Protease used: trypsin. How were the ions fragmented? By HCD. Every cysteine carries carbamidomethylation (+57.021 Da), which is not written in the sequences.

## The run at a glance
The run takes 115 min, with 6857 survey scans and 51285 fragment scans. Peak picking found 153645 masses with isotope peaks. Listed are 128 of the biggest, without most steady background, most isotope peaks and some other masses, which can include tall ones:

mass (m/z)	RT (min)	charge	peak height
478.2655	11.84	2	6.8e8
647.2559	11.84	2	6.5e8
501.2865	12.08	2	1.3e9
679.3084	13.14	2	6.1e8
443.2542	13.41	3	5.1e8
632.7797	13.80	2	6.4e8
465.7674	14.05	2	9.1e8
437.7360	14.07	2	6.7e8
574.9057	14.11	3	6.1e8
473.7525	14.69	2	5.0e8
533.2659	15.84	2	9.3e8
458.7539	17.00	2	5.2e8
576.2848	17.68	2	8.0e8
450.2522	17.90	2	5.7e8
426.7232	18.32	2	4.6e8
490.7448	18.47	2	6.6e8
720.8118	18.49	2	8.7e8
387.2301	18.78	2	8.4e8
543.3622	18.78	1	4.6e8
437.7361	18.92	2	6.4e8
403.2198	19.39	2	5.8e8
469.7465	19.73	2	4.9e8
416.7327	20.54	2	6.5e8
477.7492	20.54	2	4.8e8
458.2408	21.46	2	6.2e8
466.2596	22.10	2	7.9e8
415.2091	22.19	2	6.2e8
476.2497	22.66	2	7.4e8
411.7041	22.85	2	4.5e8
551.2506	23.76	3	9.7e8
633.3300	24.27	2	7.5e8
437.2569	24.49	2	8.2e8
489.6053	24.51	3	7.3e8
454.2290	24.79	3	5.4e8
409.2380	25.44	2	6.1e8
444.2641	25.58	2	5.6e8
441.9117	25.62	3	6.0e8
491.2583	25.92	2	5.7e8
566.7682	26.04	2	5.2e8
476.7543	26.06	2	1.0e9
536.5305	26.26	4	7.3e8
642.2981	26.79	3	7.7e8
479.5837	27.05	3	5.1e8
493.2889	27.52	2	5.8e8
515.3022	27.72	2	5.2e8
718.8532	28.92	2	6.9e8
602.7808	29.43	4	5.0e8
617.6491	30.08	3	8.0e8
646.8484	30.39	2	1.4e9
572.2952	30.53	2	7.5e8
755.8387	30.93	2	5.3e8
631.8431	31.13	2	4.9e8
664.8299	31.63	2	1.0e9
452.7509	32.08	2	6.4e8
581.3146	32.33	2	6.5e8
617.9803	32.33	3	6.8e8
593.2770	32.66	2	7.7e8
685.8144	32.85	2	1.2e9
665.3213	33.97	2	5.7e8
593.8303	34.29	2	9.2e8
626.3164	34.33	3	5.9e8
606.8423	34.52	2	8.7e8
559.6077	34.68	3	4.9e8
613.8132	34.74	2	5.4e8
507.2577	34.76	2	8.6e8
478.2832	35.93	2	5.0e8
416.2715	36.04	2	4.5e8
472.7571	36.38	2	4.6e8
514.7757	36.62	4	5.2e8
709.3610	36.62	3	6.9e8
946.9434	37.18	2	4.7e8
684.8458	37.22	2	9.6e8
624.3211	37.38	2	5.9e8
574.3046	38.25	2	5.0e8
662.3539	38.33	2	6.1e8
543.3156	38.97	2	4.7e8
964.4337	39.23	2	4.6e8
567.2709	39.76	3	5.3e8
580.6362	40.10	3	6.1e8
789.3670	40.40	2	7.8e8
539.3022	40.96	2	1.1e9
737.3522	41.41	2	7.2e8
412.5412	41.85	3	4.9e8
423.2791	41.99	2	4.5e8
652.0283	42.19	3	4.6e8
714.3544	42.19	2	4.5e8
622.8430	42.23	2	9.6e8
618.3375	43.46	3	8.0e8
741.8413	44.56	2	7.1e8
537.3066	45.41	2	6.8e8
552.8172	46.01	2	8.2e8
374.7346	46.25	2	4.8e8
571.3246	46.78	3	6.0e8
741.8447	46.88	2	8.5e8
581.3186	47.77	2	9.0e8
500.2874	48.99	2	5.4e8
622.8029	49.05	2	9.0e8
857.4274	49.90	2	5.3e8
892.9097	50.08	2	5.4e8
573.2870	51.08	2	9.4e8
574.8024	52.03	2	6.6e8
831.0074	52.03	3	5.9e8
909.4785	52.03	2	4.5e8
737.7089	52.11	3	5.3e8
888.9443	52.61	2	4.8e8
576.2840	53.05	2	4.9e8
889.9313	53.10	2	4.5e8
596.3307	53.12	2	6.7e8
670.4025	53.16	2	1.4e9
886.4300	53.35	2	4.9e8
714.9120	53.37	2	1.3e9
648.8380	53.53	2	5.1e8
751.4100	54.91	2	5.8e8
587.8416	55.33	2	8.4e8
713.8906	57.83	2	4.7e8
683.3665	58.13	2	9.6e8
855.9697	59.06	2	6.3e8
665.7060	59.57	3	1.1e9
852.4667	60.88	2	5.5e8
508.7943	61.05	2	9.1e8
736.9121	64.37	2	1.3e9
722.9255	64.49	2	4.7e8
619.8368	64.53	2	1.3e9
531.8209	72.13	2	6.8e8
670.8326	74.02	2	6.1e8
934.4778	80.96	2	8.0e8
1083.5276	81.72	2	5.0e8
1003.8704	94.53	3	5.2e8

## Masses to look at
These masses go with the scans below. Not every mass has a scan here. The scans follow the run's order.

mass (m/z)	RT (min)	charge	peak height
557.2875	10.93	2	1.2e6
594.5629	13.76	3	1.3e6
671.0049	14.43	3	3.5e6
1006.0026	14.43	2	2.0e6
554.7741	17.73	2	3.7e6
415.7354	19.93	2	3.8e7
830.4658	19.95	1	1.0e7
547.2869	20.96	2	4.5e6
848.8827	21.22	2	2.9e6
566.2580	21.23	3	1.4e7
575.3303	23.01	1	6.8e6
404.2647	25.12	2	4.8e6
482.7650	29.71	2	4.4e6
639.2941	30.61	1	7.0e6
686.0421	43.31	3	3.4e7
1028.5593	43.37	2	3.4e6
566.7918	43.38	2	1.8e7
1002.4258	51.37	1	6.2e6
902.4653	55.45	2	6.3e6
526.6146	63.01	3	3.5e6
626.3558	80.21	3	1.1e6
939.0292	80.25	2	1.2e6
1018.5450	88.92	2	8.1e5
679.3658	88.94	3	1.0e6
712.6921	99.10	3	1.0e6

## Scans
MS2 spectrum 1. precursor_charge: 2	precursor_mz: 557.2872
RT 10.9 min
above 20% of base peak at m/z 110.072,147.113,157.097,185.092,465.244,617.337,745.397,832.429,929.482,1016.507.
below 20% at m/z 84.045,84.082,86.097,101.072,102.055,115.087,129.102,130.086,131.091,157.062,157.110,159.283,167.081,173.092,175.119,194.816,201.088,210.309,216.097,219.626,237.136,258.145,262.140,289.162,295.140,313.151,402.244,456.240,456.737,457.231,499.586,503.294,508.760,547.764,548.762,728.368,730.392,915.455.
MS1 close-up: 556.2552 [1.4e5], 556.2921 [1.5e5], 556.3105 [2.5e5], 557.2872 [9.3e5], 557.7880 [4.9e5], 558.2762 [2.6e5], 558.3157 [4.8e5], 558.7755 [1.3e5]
Sequences that fit:
  PSPSQNTLNR (99%)
Fragment assignments:
* 84.045 = immonium Q-NH3
* 86.097 = immonium L/I
* 101.072 = immonium Q
* 157.097 = a2
* 157.110 = y1-H2O
* 167.081 = b2-H2O
* 175.119 = y1
* 185.092 = b2
* 216.097 = SQ internal
* 289.162 = y2
* 295.140 = PSQ-H2O internal
* 313.151 = PSQ internal
* 402.244 = y3
* 456.240 = y8-H2O^2
* 456.737 = y8-H2O^2 isotope
* 465.244 = y8^2
* 503.294 = y4
* 508.760 = y9^2
* 617.337 = y5
* 728.368 = y6-NH3
* 745.397 = y6
* 832.429 = y7
* 929.482 = y8
* 1016.507 = y9

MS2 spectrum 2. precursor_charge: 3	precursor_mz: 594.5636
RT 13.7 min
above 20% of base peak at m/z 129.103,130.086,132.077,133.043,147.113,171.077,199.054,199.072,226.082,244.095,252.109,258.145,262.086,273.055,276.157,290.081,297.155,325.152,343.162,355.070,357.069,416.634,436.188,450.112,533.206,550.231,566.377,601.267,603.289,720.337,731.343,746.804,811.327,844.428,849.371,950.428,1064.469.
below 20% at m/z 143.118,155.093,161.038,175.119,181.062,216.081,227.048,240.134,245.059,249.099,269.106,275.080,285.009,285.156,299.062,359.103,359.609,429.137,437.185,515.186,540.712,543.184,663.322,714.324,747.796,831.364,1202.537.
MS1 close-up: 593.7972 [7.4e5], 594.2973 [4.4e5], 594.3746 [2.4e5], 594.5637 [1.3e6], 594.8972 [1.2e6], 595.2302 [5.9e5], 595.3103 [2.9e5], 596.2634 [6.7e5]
Sequences that fit:
  CECMHNTEGLNCEK (99%)
Fragment assignments:
* 129.103 = y1-H2O
* 130.086 = y1-NH3
* 133.043 = a1
* 147.113 = y1
* 252.109 = HN internal
* 258.145 = y2-H2O
* 262.086 = a2
* 269.106 = MH internal
* 275.080 = NC internal
* 276.157 = y2
* 285.156 = GLN internal
* 290.081 = b2
* 359.609 = b5^2
* 416.634 = b6^2
* 429.137 = CMH internal
* 436.188 = y3
* 450.112 = b3
* 533.206 = y4-NH3
* 543.184 = CMHN internal
* 550.231 = y4
* 601.267 = y10^2
* 663.322 = y5
* 720.337 = y6
* 746.804 = y12^2
* 811.327 = y13^2
* 831.364 = y7-H2O
* 849.371 = y7
* 950.428 = y8
* 1064.469 = y9
Likely also present: ENVIQNNEAR, charge 2, m/z 593.80; its peaks: y1 175.119, b2 244.095, b3 343.162, y5 603.289, y6 731.343, y7 844.428

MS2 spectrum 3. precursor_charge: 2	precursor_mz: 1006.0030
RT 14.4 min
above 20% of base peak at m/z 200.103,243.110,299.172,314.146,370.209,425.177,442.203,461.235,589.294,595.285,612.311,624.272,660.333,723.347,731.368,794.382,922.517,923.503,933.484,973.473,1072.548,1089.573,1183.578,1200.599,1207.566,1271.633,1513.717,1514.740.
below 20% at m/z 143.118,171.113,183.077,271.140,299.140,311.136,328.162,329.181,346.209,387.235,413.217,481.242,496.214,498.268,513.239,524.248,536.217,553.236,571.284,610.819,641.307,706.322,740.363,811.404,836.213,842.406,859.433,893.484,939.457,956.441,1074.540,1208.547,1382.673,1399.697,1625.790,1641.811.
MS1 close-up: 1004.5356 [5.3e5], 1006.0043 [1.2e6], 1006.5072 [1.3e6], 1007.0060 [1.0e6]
Sequences that fit:
  VAQAQNQAQVNQAAQDQAK (99%)
Fragment assignments:
* 143.118 = a2
* 171.113 = b2
* 200.103 = AQ internal
* 243.110 = QN internal
* 271.140 = AQA internal
* 299.172 = b3
* 314.146 = AQN internal
* 328.162 = QAQ internal
* 329.181 = y3-NH3
* 346.209 = y3
* 370.209 = b4
* 413.217 = AQVN internal
* 442.203 = QAQN internal
* 461.235 = y4
* 481.242 = b5-NH3
* 498.268 = b5
* 571.284 = y5-H2O
* 589.294 = y5
* 595.285 = b6-NH3
* 612.311 = b6
* 660.333 = y6
* 723.347 = b7-NH3
* 731.368 = y7
* 740.363 = b7
* 794.382 = b8-NH3
* 811.404 = b8
* 842.406 = y8-NH3
* 859.433 = y8
* 939.457 = b9
* 956.441 = y9-NH3
* 973.473 = y9
* 1072.548 = y10
* 1183.578 = y11-NH3
* 1200.599 = y11
* 1271.633 = y12
* 1382.673 = y13-NH3
* 1399.697 = y13
* 1641.811 = y15

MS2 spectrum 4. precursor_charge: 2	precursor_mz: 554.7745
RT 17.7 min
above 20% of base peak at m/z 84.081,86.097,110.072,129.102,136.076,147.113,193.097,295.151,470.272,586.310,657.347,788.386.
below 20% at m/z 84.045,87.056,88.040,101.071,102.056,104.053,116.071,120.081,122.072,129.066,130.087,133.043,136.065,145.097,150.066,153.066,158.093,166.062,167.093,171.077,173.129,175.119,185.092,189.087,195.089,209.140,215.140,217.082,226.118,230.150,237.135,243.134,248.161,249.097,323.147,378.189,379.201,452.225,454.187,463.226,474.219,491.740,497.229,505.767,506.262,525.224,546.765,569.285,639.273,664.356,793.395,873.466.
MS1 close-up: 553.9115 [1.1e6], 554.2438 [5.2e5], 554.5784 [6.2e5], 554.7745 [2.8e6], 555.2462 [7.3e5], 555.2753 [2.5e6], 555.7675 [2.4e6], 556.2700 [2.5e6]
Sequences that fit:
  SDIEGHPTPR (55%)
  something else (45%)
Fragment assignments:
* 84.045 = immonium E-H2O
* 86.097 = immonium L/I
* 88.040 = immonium D
* 102.056 = immonium E
* 110.072 = immonium H
* 158.093 = y1-NH3
* 175.119 = y1
* 470.272 = y4
* 639.273 = b6
* 664.356 = y6
* 793.395 = y7

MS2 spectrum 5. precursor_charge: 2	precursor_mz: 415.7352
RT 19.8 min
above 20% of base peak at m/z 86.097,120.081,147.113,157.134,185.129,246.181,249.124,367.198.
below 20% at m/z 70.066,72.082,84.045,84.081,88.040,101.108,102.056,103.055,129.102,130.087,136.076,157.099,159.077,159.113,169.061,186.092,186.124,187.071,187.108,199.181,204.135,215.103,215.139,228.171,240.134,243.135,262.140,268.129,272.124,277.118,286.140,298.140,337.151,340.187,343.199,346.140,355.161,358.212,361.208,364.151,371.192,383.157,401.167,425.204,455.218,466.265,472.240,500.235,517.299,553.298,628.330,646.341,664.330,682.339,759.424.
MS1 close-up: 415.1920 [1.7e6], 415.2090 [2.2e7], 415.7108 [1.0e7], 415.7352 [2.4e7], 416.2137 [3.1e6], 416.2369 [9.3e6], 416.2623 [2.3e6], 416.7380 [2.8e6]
Sequences that fit:
  ALEGVDVK (99%)
Fragment assignments:
* 72.082 = immonium V
* 84.045 = immonium E-H2O
* 84.081 = immonium K-NH3
* 86.097 = immonium L/I
* 88.040 = immonium D
* 101.108 = immonium K
* 102.056 = immonium E
* 129.102 = y1-H2O
* 130.087 = y1-NH3
* 147.113 = y1
* 157.099 = GV internal
* 157.134 = a2
* 159.077 = EG-CO internal
* 169.061 = EG-H2O internal
* 185.129 = b2
* 187.071 = EG internal
* 187.108 = VD-CO internal
* 215.103 = VD internal
* 215.139 = LE-CO internal
* 228.171 = y2-H2O
* 243.135 = LE internal
* 246.181 = y2
* 268.129 = EGV-H2O internal
* 272.124 = GVD internal
* 286.140 = EGV internal
* 343.199 = y3-H2O
* 361.208 = y3
* 371.192 = b4
* 401.167 = EGVD internal
* 517.299 = y5
* 628.330 = y6-H2O
* 646.341 = y6
* 759.424 = y7
Likely also present: FESVYGK, charge 2, m/z 415.21; its peaks: y2 204.135, b2 277.118, b3 364.151, y3 367.198, y4 466.265, y5 553.298, y6 682.339

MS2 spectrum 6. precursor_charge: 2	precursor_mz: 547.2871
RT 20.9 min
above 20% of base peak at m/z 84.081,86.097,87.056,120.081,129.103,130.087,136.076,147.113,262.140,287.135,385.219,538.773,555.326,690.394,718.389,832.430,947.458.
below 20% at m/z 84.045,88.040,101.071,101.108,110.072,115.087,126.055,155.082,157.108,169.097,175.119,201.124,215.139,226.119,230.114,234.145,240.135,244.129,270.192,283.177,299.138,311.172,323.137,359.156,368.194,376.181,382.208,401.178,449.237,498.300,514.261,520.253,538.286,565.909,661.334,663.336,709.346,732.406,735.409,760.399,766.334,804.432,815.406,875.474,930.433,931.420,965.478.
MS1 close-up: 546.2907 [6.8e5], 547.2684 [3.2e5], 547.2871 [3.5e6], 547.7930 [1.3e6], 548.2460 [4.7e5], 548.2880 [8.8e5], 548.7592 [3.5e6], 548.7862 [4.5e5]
Sequences that fit:
  RLDIGYNDK (99%)
Fragment assignments:
* 84.081 = immonium K-NH3
* 86.097 = immonium L/I
* 87.056 = immonium N
* 88.040 = immonium D
* 101.108 = immonium K
* 129.103 = y1-H2O
* 130.087 = y1-NH3
* 136.076 = immonium Y
* 147.113 = y1
* 244.129 = y2-H2O
* 262.140 = y2
* 270.192 = b2
* 359.156 = y3-NH3
* 368.194 = b3-NH3
* 376.181 = y3
* 385.219 = b3
* 498.300 = b4
* 538.286 = prec-H2O^2
* 538.773 = prec-NH3^2
* 555.326 = b5
* 690.394 = a6
* 709.346 = y6
* 718.389 = b6
* 804.432 = a7
* 815.406 = b7-NH3
* 832.430 = b7
* 930.433 = b8-NH3
* 947.458 = b8
Likely also present: REDIFVTSK, charge 2, m/z 547.80; its peaks: y2 234.145, b3 401.178, b4 514.261, b5 661.334, b6 760.399

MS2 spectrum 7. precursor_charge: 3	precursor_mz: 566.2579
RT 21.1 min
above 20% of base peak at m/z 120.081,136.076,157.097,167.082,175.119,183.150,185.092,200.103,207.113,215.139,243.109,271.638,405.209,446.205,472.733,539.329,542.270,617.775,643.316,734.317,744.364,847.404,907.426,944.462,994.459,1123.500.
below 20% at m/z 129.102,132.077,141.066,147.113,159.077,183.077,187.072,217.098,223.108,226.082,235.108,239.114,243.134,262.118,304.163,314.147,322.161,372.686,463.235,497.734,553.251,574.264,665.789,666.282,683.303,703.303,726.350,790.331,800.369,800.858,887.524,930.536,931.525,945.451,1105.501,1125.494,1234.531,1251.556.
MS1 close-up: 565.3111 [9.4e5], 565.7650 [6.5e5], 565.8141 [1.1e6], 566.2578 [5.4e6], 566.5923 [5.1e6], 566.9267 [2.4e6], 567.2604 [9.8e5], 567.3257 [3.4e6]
Sequences that fit:
  PSFNQESYTTHTER (99%)
Fragment assignments:
* 120.081 = immonium F
* 136.076 = immonium Y
* 157.097 = a2
* 167.082 = b2-H2O
* 175.119 = y1
* 185.092 = b2
* 207.113 = SF-CO internal
* 217.098 = SF-H2O internal
* 235.108 = SF internal
* 239.114 = TH internal
* 243.109 = NQ internal
* 262.118 = FN internal
* 271.638 = y4^2
* 304.163 = y2
* 314.147 = b3-H2O
* 322.161 = y5^2
* 372.686 = y6^2
* 405.209 = y3
* 446.205 = b4
* 497.734 = y8^2
* 542.270 = y4
* 553.251 = y9-H2O^2
* 574.264 = b5
* 617.775 = y10-NH3^2
* 643.316 = y5
* 683.303 = y11^2
* 703.303 = b6
* 726.350 = y6-H2O
* 744.364 = y6
* 790.331 = b7
* 907.426 = y7
* 994.459 = y8
* 1105.501 = y9-H2O
* 1123.500 = y9
* 1234.531 = y10-NH3
* 1251.556 = y10

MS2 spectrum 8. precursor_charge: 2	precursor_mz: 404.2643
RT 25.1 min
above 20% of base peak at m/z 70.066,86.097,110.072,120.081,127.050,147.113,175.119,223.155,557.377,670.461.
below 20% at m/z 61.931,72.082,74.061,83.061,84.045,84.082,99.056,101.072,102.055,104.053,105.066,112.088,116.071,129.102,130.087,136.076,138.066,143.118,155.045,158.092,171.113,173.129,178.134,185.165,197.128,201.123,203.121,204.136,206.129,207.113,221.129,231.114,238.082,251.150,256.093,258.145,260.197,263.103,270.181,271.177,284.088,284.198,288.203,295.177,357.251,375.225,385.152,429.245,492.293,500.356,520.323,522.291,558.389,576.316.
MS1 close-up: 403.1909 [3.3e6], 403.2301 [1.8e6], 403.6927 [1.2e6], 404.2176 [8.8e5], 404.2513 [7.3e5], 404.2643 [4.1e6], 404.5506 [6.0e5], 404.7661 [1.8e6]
Sequences that fit:
  HIGLVLR (99%)
Fragment assignments:
* 72.082 = immonium V
* 86.097 = immonium L/I
* 110.072 = immonium H
* 112.088 = immonium R-NH3
* 143.118 = IG-CO internal
* 158.092 = y1-NH3
* 171.113 = IG internal
* 175.119 = y1
* 223.155 = a2
* 251.150 = b2
* 270.181 = GLV internal
* 271.177 = y2-NH3
* 284.198 = IGL internal
* 288.203 = y2
* 500.356 = y4
* 520.323 = b5
* 557.377 = y5
* 670.461 = y6

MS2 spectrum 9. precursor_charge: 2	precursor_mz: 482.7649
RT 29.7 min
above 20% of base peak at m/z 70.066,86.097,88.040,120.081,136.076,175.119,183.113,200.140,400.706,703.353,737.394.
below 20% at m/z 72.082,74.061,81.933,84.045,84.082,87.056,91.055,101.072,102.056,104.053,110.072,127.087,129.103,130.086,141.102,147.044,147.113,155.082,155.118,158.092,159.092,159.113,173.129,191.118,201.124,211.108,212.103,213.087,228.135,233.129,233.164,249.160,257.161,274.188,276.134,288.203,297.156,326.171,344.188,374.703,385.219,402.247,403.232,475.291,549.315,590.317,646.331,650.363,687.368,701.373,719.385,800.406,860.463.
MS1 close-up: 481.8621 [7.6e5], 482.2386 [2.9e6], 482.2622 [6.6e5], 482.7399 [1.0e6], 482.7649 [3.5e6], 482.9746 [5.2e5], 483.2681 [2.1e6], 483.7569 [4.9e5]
Sequences that fit:
  NLSTFQVR (99%)
Fragment assignments:
* 72.082 = immonium V
* 74.061 = immonium T
* 84.045 = immonium Q-NH3
* 86.097 = immonium L/I
* 87.056 = a1
* 101.072 = immonium Q
* 120.081 = immonium F
* 158.092 = y1-NH3
* 173.129 = LS-CO internal
* 175.119 = y1
* 183.113 = LS-H2O internal
* 200.140 = a2
* 201.124 = LS internal
* 211.108 = b2-NH3
* 228.135 = b2
* 257.161 = y2-NH3
* 274.188 = y2
* 276.134 = FQ internal
* 297.156 = b3-H2O
* 385.219 = y3-NH3
* 402.247 = y3
* 549.315 = y4
* 650.363 = y5
* 719.385 = y6-H2O
* 737.394 = y6
Likely also present: YPGGWVER, charge 2, m/z 482.24; its peaks: y3 403.232, y5 646.331, y6 703.353, y7 800.406

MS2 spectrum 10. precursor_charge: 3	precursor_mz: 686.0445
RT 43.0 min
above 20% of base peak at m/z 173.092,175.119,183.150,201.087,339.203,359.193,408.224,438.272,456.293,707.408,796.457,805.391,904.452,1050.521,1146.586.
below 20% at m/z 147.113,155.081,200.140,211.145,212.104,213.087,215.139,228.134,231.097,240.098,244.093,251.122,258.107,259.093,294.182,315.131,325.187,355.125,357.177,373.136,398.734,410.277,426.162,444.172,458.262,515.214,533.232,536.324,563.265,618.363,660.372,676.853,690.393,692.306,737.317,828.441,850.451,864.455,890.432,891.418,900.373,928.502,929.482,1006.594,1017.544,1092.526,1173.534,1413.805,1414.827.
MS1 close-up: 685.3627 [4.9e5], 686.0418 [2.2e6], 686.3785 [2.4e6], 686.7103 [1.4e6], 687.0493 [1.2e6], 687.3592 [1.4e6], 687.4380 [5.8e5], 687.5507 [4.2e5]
Sequences that fit:
  AEGDAAKPPVNPIPLQVPDK (99%)
Fragment assignments:
* 147.113 = y1
* 173.092 = a2
* 183.150 = PI-CO internal
* 200.140 = AK internal
* 201.087 = b2
* 211.145 = PI internal
* 212.104 = NP internal
* 213.087 = PD internal
* 228.134 = QV internal
* 240.098 = b3-H2O
* 244.093 = GDA internal
* 258.107 = b3
* 294.182 = PPV internal
* 315.131 = GDAA internal
* 325.187 = NPI internal
* 339.203 = PLQ internal
* 355.125 = b4-H2O
* 359.193 = y3
* 373.136 = b4
* 398.734 = y7^2
* 408.224 = PPVN internal
* 426.162 = b5-H2O
* 438.272 = PLQV internal
* 444.172 = b5
* 458.262 = y4
* 515.214 = b6
* 618.363 = PPVNPI internal
* 707.408 = y13^2
* 796.457 = y7
* 1006.594 = y9
* 1050.521 = b11
* 1413.805 = y13

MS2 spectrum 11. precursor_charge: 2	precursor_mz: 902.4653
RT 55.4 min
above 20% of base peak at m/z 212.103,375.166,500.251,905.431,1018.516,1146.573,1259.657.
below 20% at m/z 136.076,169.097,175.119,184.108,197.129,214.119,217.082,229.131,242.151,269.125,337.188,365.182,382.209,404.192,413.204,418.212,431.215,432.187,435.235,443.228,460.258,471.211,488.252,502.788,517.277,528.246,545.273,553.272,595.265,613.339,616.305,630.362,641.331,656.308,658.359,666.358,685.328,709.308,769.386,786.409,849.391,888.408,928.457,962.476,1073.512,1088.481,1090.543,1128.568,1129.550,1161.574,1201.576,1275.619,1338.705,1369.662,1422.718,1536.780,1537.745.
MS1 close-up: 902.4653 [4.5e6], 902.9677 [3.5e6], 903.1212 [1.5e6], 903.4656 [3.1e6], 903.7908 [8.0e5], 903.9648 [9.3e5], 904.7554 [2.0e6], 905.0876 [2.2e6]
Sequences that fit:
  LGPNYIQLPVNCPYR (80%)
  LGPNYLQIPVNCPYR (20%)
Leucine and isoleucine cannot be told apart here.
Fragment assignments for the leading candidate:
* 136.076 = immonium Y
* 175.119 = y1
* 184.108 = PN-CO internal
* 197.129 = PV internal
* 212.103 = PN internal
* 214.119 = VN internal
* 242.151 = IQ internal
* 269.125 = GPN internal
* 365.182 = b4-NH3
* 375.166 = PNY internal
* 382.209 = b4
* 418.212 = y3-NH3
* 432.187 = GPNY internal
* 435.235 = y3
* 488.252 = PNYI internal
* 517.277 = a5
* 528.246 = b5-NH3
* 545.273 = b5
* 595.265 = y4
* 616.305 = PNYIQ internal
* 630.362 = a6
* 641.331 = b6-NH3
* 658.359 = b6
* 709.308 = y5
* 769.386 = b7-NH3
* 786.409 = b7
* 888.408 = y7-NH3
* 905.431 = y7
* 1018.516 = y8
* 1129.550 = y9-NH3
* 1146.573 = y9
* 1259.657 = y10
* 1422.718 = y11
Likely also present: SEITVNAQLEQSTEQK, charge 2, m/z 902.96; its peaks: b2 217.082, b4 431.215, y7 849.391, y8 962.476, y9 1090.543, y10 1161.574, y11 1275.619

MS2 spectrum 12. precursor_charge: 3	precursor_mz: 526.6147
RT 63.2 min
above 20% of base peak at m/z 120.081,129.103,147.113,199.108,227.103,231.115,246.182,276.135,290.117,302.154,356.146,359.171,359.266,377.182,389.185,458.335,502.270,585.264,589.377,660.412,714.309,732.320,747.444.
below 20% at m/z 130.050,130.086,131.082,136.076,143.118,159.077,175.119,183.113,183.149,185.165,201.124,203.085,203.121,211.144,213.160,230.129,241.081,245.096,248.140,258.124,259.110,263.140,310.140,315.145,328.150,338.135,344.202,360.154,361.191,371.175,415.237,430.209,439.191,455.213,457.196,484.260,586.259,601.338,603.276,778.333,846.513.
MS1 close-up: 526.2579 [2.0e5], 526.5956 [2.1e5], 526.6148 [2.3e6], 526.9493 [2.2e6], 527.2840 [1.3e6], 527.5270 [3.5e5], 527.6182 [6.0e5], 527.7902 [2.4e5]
Sequences that fit:
  QFTPEEVSAMVLVK (99%)
Fragment assignments:
* 120.081 = immonium F
* 129.103 = y1-H2O
* 130.086 = y1-NH3
* 131.082 = SA-CO internal
* 147.113 = y1
* 159.077 = SA internal
* 185.165 = VL-CO internal
* 199.108 = TP internal
* 203.085 = AM internal
* 203.121 = MV-CO internal
* 213.160 = VL internal
* 227.103 = PE internal
* 231.115 = MV internal
* 246.182 = y2
* 248.140 = a2
* 258.124 = b2-H2O
* 259.110 = b2-NH3
* 276.135 = b2
* 290.117 = SAM internal
* 302.154 = AMV internal
* 310.140 = TPE-H2O internal
* 328.150 = TPE internal
* 338.135 = PEE-H2O internal
* 344.202 = MVL internal
* 356.146 = PEE internal
* 359.171 = b3-H2O
* 359.266 = y3
* 360.154 = b3-NH3
* 377.182 = b3
* 389.185 = VSAM internal
* 415.237 = AMVL internal
* 455.213 = PEEV internal
* 457.196 = TPEE internal
* 458.335 = y4
* 585.264 = b5-H2O
* 589.377 = y5
* 603.276 = b5
* 660.412 = y6
* 714.309 = b6-H2O
* 732.320 = b6
* 747.444 = y7
* 846.513 = y8

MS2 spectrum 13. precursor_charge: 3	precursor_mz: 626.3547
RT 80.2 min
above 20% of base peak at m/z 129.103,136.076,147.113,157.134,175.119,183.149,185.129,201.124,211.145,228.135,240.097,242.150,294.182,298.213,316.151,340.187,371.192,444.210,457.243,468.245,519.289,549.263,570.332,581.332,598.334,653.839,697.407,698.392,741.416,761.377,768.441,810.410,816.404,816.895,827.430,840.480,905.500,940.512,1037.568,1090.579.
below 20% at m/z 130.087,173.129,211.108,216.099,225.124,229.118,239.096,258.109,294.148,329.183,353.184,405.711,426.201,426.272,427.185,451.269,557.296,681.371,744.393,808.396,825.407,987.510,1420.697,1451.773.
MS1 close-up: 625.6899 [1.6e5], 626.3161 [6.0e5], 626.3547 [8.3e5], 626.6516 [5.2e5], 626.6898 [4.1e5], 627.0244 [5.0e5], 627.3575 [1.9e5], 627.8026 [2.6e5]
Sequences that fit:
  ALLQSLDVPIEQLYFK (99%)
Fragment assignments:
* 129.103 = y1-H2O
* 130.087 = y1-NH3
* 136.076 = immonium Y
* 147.113 = y1
* 157.134 = a2
* 173.129 = SL-CO internal
* 183.149 = PI-CO internal
* 185.129 = b2
* 201.124 = SL internal
* 211.145 = PI internal
* 216.099 = QS internal
* 229.118 = LD internal
* 240.097 = EQ-H2O internal
* 242.150 = LQ internal
* 258.109 = EQ internal
* 294.182 = y2
* 298.213 = b3
* 316.151 = SLD internal
* 329.183 = LQS internal
* 340.187 = PIE internal
* 353.184 = IEQ-H2O internal
* 371.192 = IEQ internal
* 405.711 = y6-NH3^2
* 426.272 = b4
* 444.210 = QSLD internal
* 457.243 = y3
* 468.245 = PIEQ internal
* 519.289 = y8^2
* 570.332 = y4
* 581.332 = PIEQL internal
* 681.371 = y5-NH3
* 698.392 = y5
* 741.416 = b7
* 744.393 = PIEQLY internal
* 810.410 = y6-NH3
* 827.430 = y6
* 840.480 = b8
* 940.512 = y7
* 1037.568 = y8
* 1451.773 = y12
Likely also present: VQQTDSQNAHAVFYLR, charge 3, m/z 626.32; its peaks: y1 175.119, b2 228.135, y3 451.269, y4 598.334, y5 697.407, y6 768.441, y7 905.500, y9 1090.579, y12 1420.697

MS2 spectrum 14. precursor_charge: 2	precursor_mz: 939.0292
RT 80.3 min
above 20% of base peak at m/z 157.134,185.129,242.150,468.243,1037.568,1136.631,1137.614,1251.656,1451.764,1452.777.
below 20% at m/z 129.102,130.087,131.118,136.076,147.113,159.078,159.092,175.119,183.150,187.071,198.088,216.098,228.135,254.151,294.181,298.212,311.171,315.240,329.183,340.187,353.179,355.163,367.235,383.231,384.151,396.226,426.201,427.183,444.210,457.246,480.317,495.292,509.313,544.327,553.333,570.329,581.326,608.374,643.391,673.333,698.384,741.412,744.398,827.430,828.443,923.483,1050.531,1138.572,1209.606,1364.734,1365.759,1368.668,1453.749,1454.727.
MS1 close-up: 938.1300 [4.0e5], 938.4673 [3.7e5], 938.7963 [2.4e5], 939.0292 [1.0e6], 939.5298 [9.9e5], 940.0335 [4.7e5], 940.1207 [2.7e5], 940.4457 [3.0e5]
Same neutral mass as scan 13, at another charge and at about the same time. Recurring here: scan 13's y1, y2, y3, y4, y5, y6, y8 and y12.
Sequences that fit:
  ALLQSLDVPIEQLYFK (99%)
Fragment assignments:
* 129.102 = y1-H2O
* 130.087 = y1-NH3
* 136.076 = immonium Y
* 147.113 = y1
* 157.134 = a2
* 185.129 = b2
* 198.088 = QS-H2O internal
* 216.098 = QS internal
* 242.150 = LQ internal
* 294.181 = y2
* 298.212 = b3
* 311.171 = LQS-H2O internal
* 329.183 = LQS internal
* 340.187 = PIE internal
* 444.210 = QSLD internal
* 457.246 = y3
* 468.243 = PIEQ internal
* 495.292 = b5-H2O
* 570.329 = y4
* 581.326 = PIEQL internal
* 608.374 = b6-H2O
* 698.384 = y5
* 741.412 = b7
* 744.398 = PIEQLY internal
* 827.430 = y6
* 923.483 = y7-NH3
* 1037.568 = y8
* 1136.631 = y9
* 1251.656 = y10
* 1364.734 = y11
* 1451.764 = y12
* 1452.777 = y12 isotope

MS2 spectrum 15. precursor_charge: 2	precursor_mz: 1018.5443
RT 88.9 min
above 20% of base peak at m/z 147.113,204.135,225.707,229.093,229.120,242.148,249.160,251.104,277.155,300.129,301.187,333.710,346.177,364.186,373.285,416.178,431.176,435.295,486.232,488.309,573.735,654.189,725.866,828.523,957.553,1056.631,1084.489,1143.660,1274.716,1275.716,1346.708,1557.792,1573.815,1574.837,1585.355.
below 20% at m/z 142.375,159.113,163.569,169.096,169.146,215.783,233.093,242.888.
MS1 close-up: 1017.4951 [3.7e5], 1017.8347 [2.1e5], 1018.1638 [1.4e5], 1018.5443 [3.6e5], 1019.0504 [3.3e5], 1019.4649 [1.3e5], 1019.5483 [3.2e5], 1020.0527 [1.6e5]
Sequences that fit:
  IYSVNNAMSVENLIDLLK (98%)
Fragment assignments:
* 147.113 = y1
* 229.093 = NN internal
* 229.120 = VE internal
* 233.093 = YS-H2O internal
* 249.160 = a2
* 251.104 = YS internal
* 277.155 = b2
* 300.129 = NNA internal
* 346.177 = b3-H2O
* 364.186 = b3
* 373.285 = y3
* 488.309 = y4
* 828.523 = y7
* 957.553 = y8
* 1056.631 = y9
* 1143.660 = y10
* 1274.716 = y11
* 1275.716 = y11 isotope
* 1573.815 = y14

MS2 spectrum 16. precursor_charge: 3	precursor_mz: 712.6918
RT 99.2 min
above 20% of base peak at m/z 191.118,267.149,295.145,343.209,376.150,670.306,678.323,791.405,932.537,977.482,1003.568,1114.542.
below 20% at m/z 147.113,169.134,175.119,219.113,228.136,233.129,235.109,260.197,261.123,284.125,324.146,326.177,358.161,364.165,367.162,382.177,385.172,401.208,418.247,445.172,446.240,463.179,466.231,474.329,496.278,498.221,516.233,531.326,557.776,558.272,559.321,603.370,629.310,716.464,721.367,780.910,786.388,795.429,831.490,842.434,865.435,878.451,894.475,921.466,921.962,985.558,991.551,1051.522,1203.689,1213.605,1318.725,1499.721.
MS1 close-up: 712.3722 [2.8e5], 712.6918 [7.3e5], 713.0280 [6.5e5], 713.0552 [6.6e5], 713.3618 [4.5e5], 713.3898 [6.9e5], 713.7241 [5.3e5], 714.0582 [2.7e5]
Sequences that fit:
  FFSAIEDIVHWLGYDPAR (99%)
Fragment assignments:
* 175.119 = y1
* 235.109 = FS internal
* 267.149 = a2
* 284.125 = DPA internal
* 295.145 = b2
* 324.146 = HW internal
* 343.209 = y3
* 358.161 = IED internal
* 364.165 = b3-H2O
* 376.150 = YDP internal
* 382.177 = b3
* 557.776 = y9^2
* 678.323 = y6
* 721.367 = y12^2
* 791.405 = y7
* 842.434 = y14^2
* 921.466 = y16^2
* 921.962 = y16^2 isotope
* 977.482 = y8
* 1114.542 = y9
* 1213.605 = y10
Likely also present: AFIGGLPYDSIATDIETILK, charge 3, m/z 713.06; its peaks: y1 147.113, b2 219.113, y2 260.197, b5 446.240, y4 474.329, b6 559.321, y5 603.370, y7 831.490, y8 932.537, y9 1003.568, y11 1203.689

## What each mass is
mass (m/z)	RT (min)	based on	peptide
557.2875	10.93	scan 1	PSPSQNTLNR
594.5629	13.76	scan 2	CECMHNTEGLNCEK
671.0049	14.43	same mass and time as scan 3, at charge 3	VAQAQNQAQVNQAAQDQAK
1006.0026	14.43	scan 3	VAQAQNQAQVNQAAQDQAK
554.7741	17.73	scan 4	SDIEGHPTPR (uncertain)
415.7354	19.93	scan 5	ALEGVDVK
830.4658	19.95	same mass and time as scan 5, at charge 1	ALEGVDVK
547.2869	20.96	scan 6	RLDIGYNDK
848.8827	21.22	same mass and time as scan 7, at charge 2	PSFNQESYTTHTER
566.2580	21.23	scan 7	PSFNQESYTTHTER
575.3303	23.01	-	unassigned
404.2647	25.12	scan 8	HIGLVLR
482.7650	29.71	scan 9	NLSTFQVR
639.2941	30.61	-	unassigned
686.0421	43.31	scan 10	AEGDAAKPPVNPIPLQVPDK
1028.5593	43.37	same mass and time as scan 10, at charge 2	AEGDAAKPPVNPIPLQVPDK
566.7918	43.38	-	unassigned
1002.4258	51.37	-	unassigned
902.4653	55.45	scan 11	LGPNYIQLPVNCPYR (I or L uncertain)
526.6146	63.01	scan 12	QFTPEEVSAMVLVK
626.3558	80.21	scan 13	ALLQSLDVPIEQLYFK
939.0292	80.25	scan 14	ALLQSLDVPIEQLYFK
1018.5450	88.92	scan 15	IYSVNNAMSVENLIDLLK
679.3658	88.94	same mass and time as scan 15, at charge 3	IYSVNNAMSVENLIDLLK
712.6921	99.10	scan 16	FFSAIEDIVHWLGYDPAR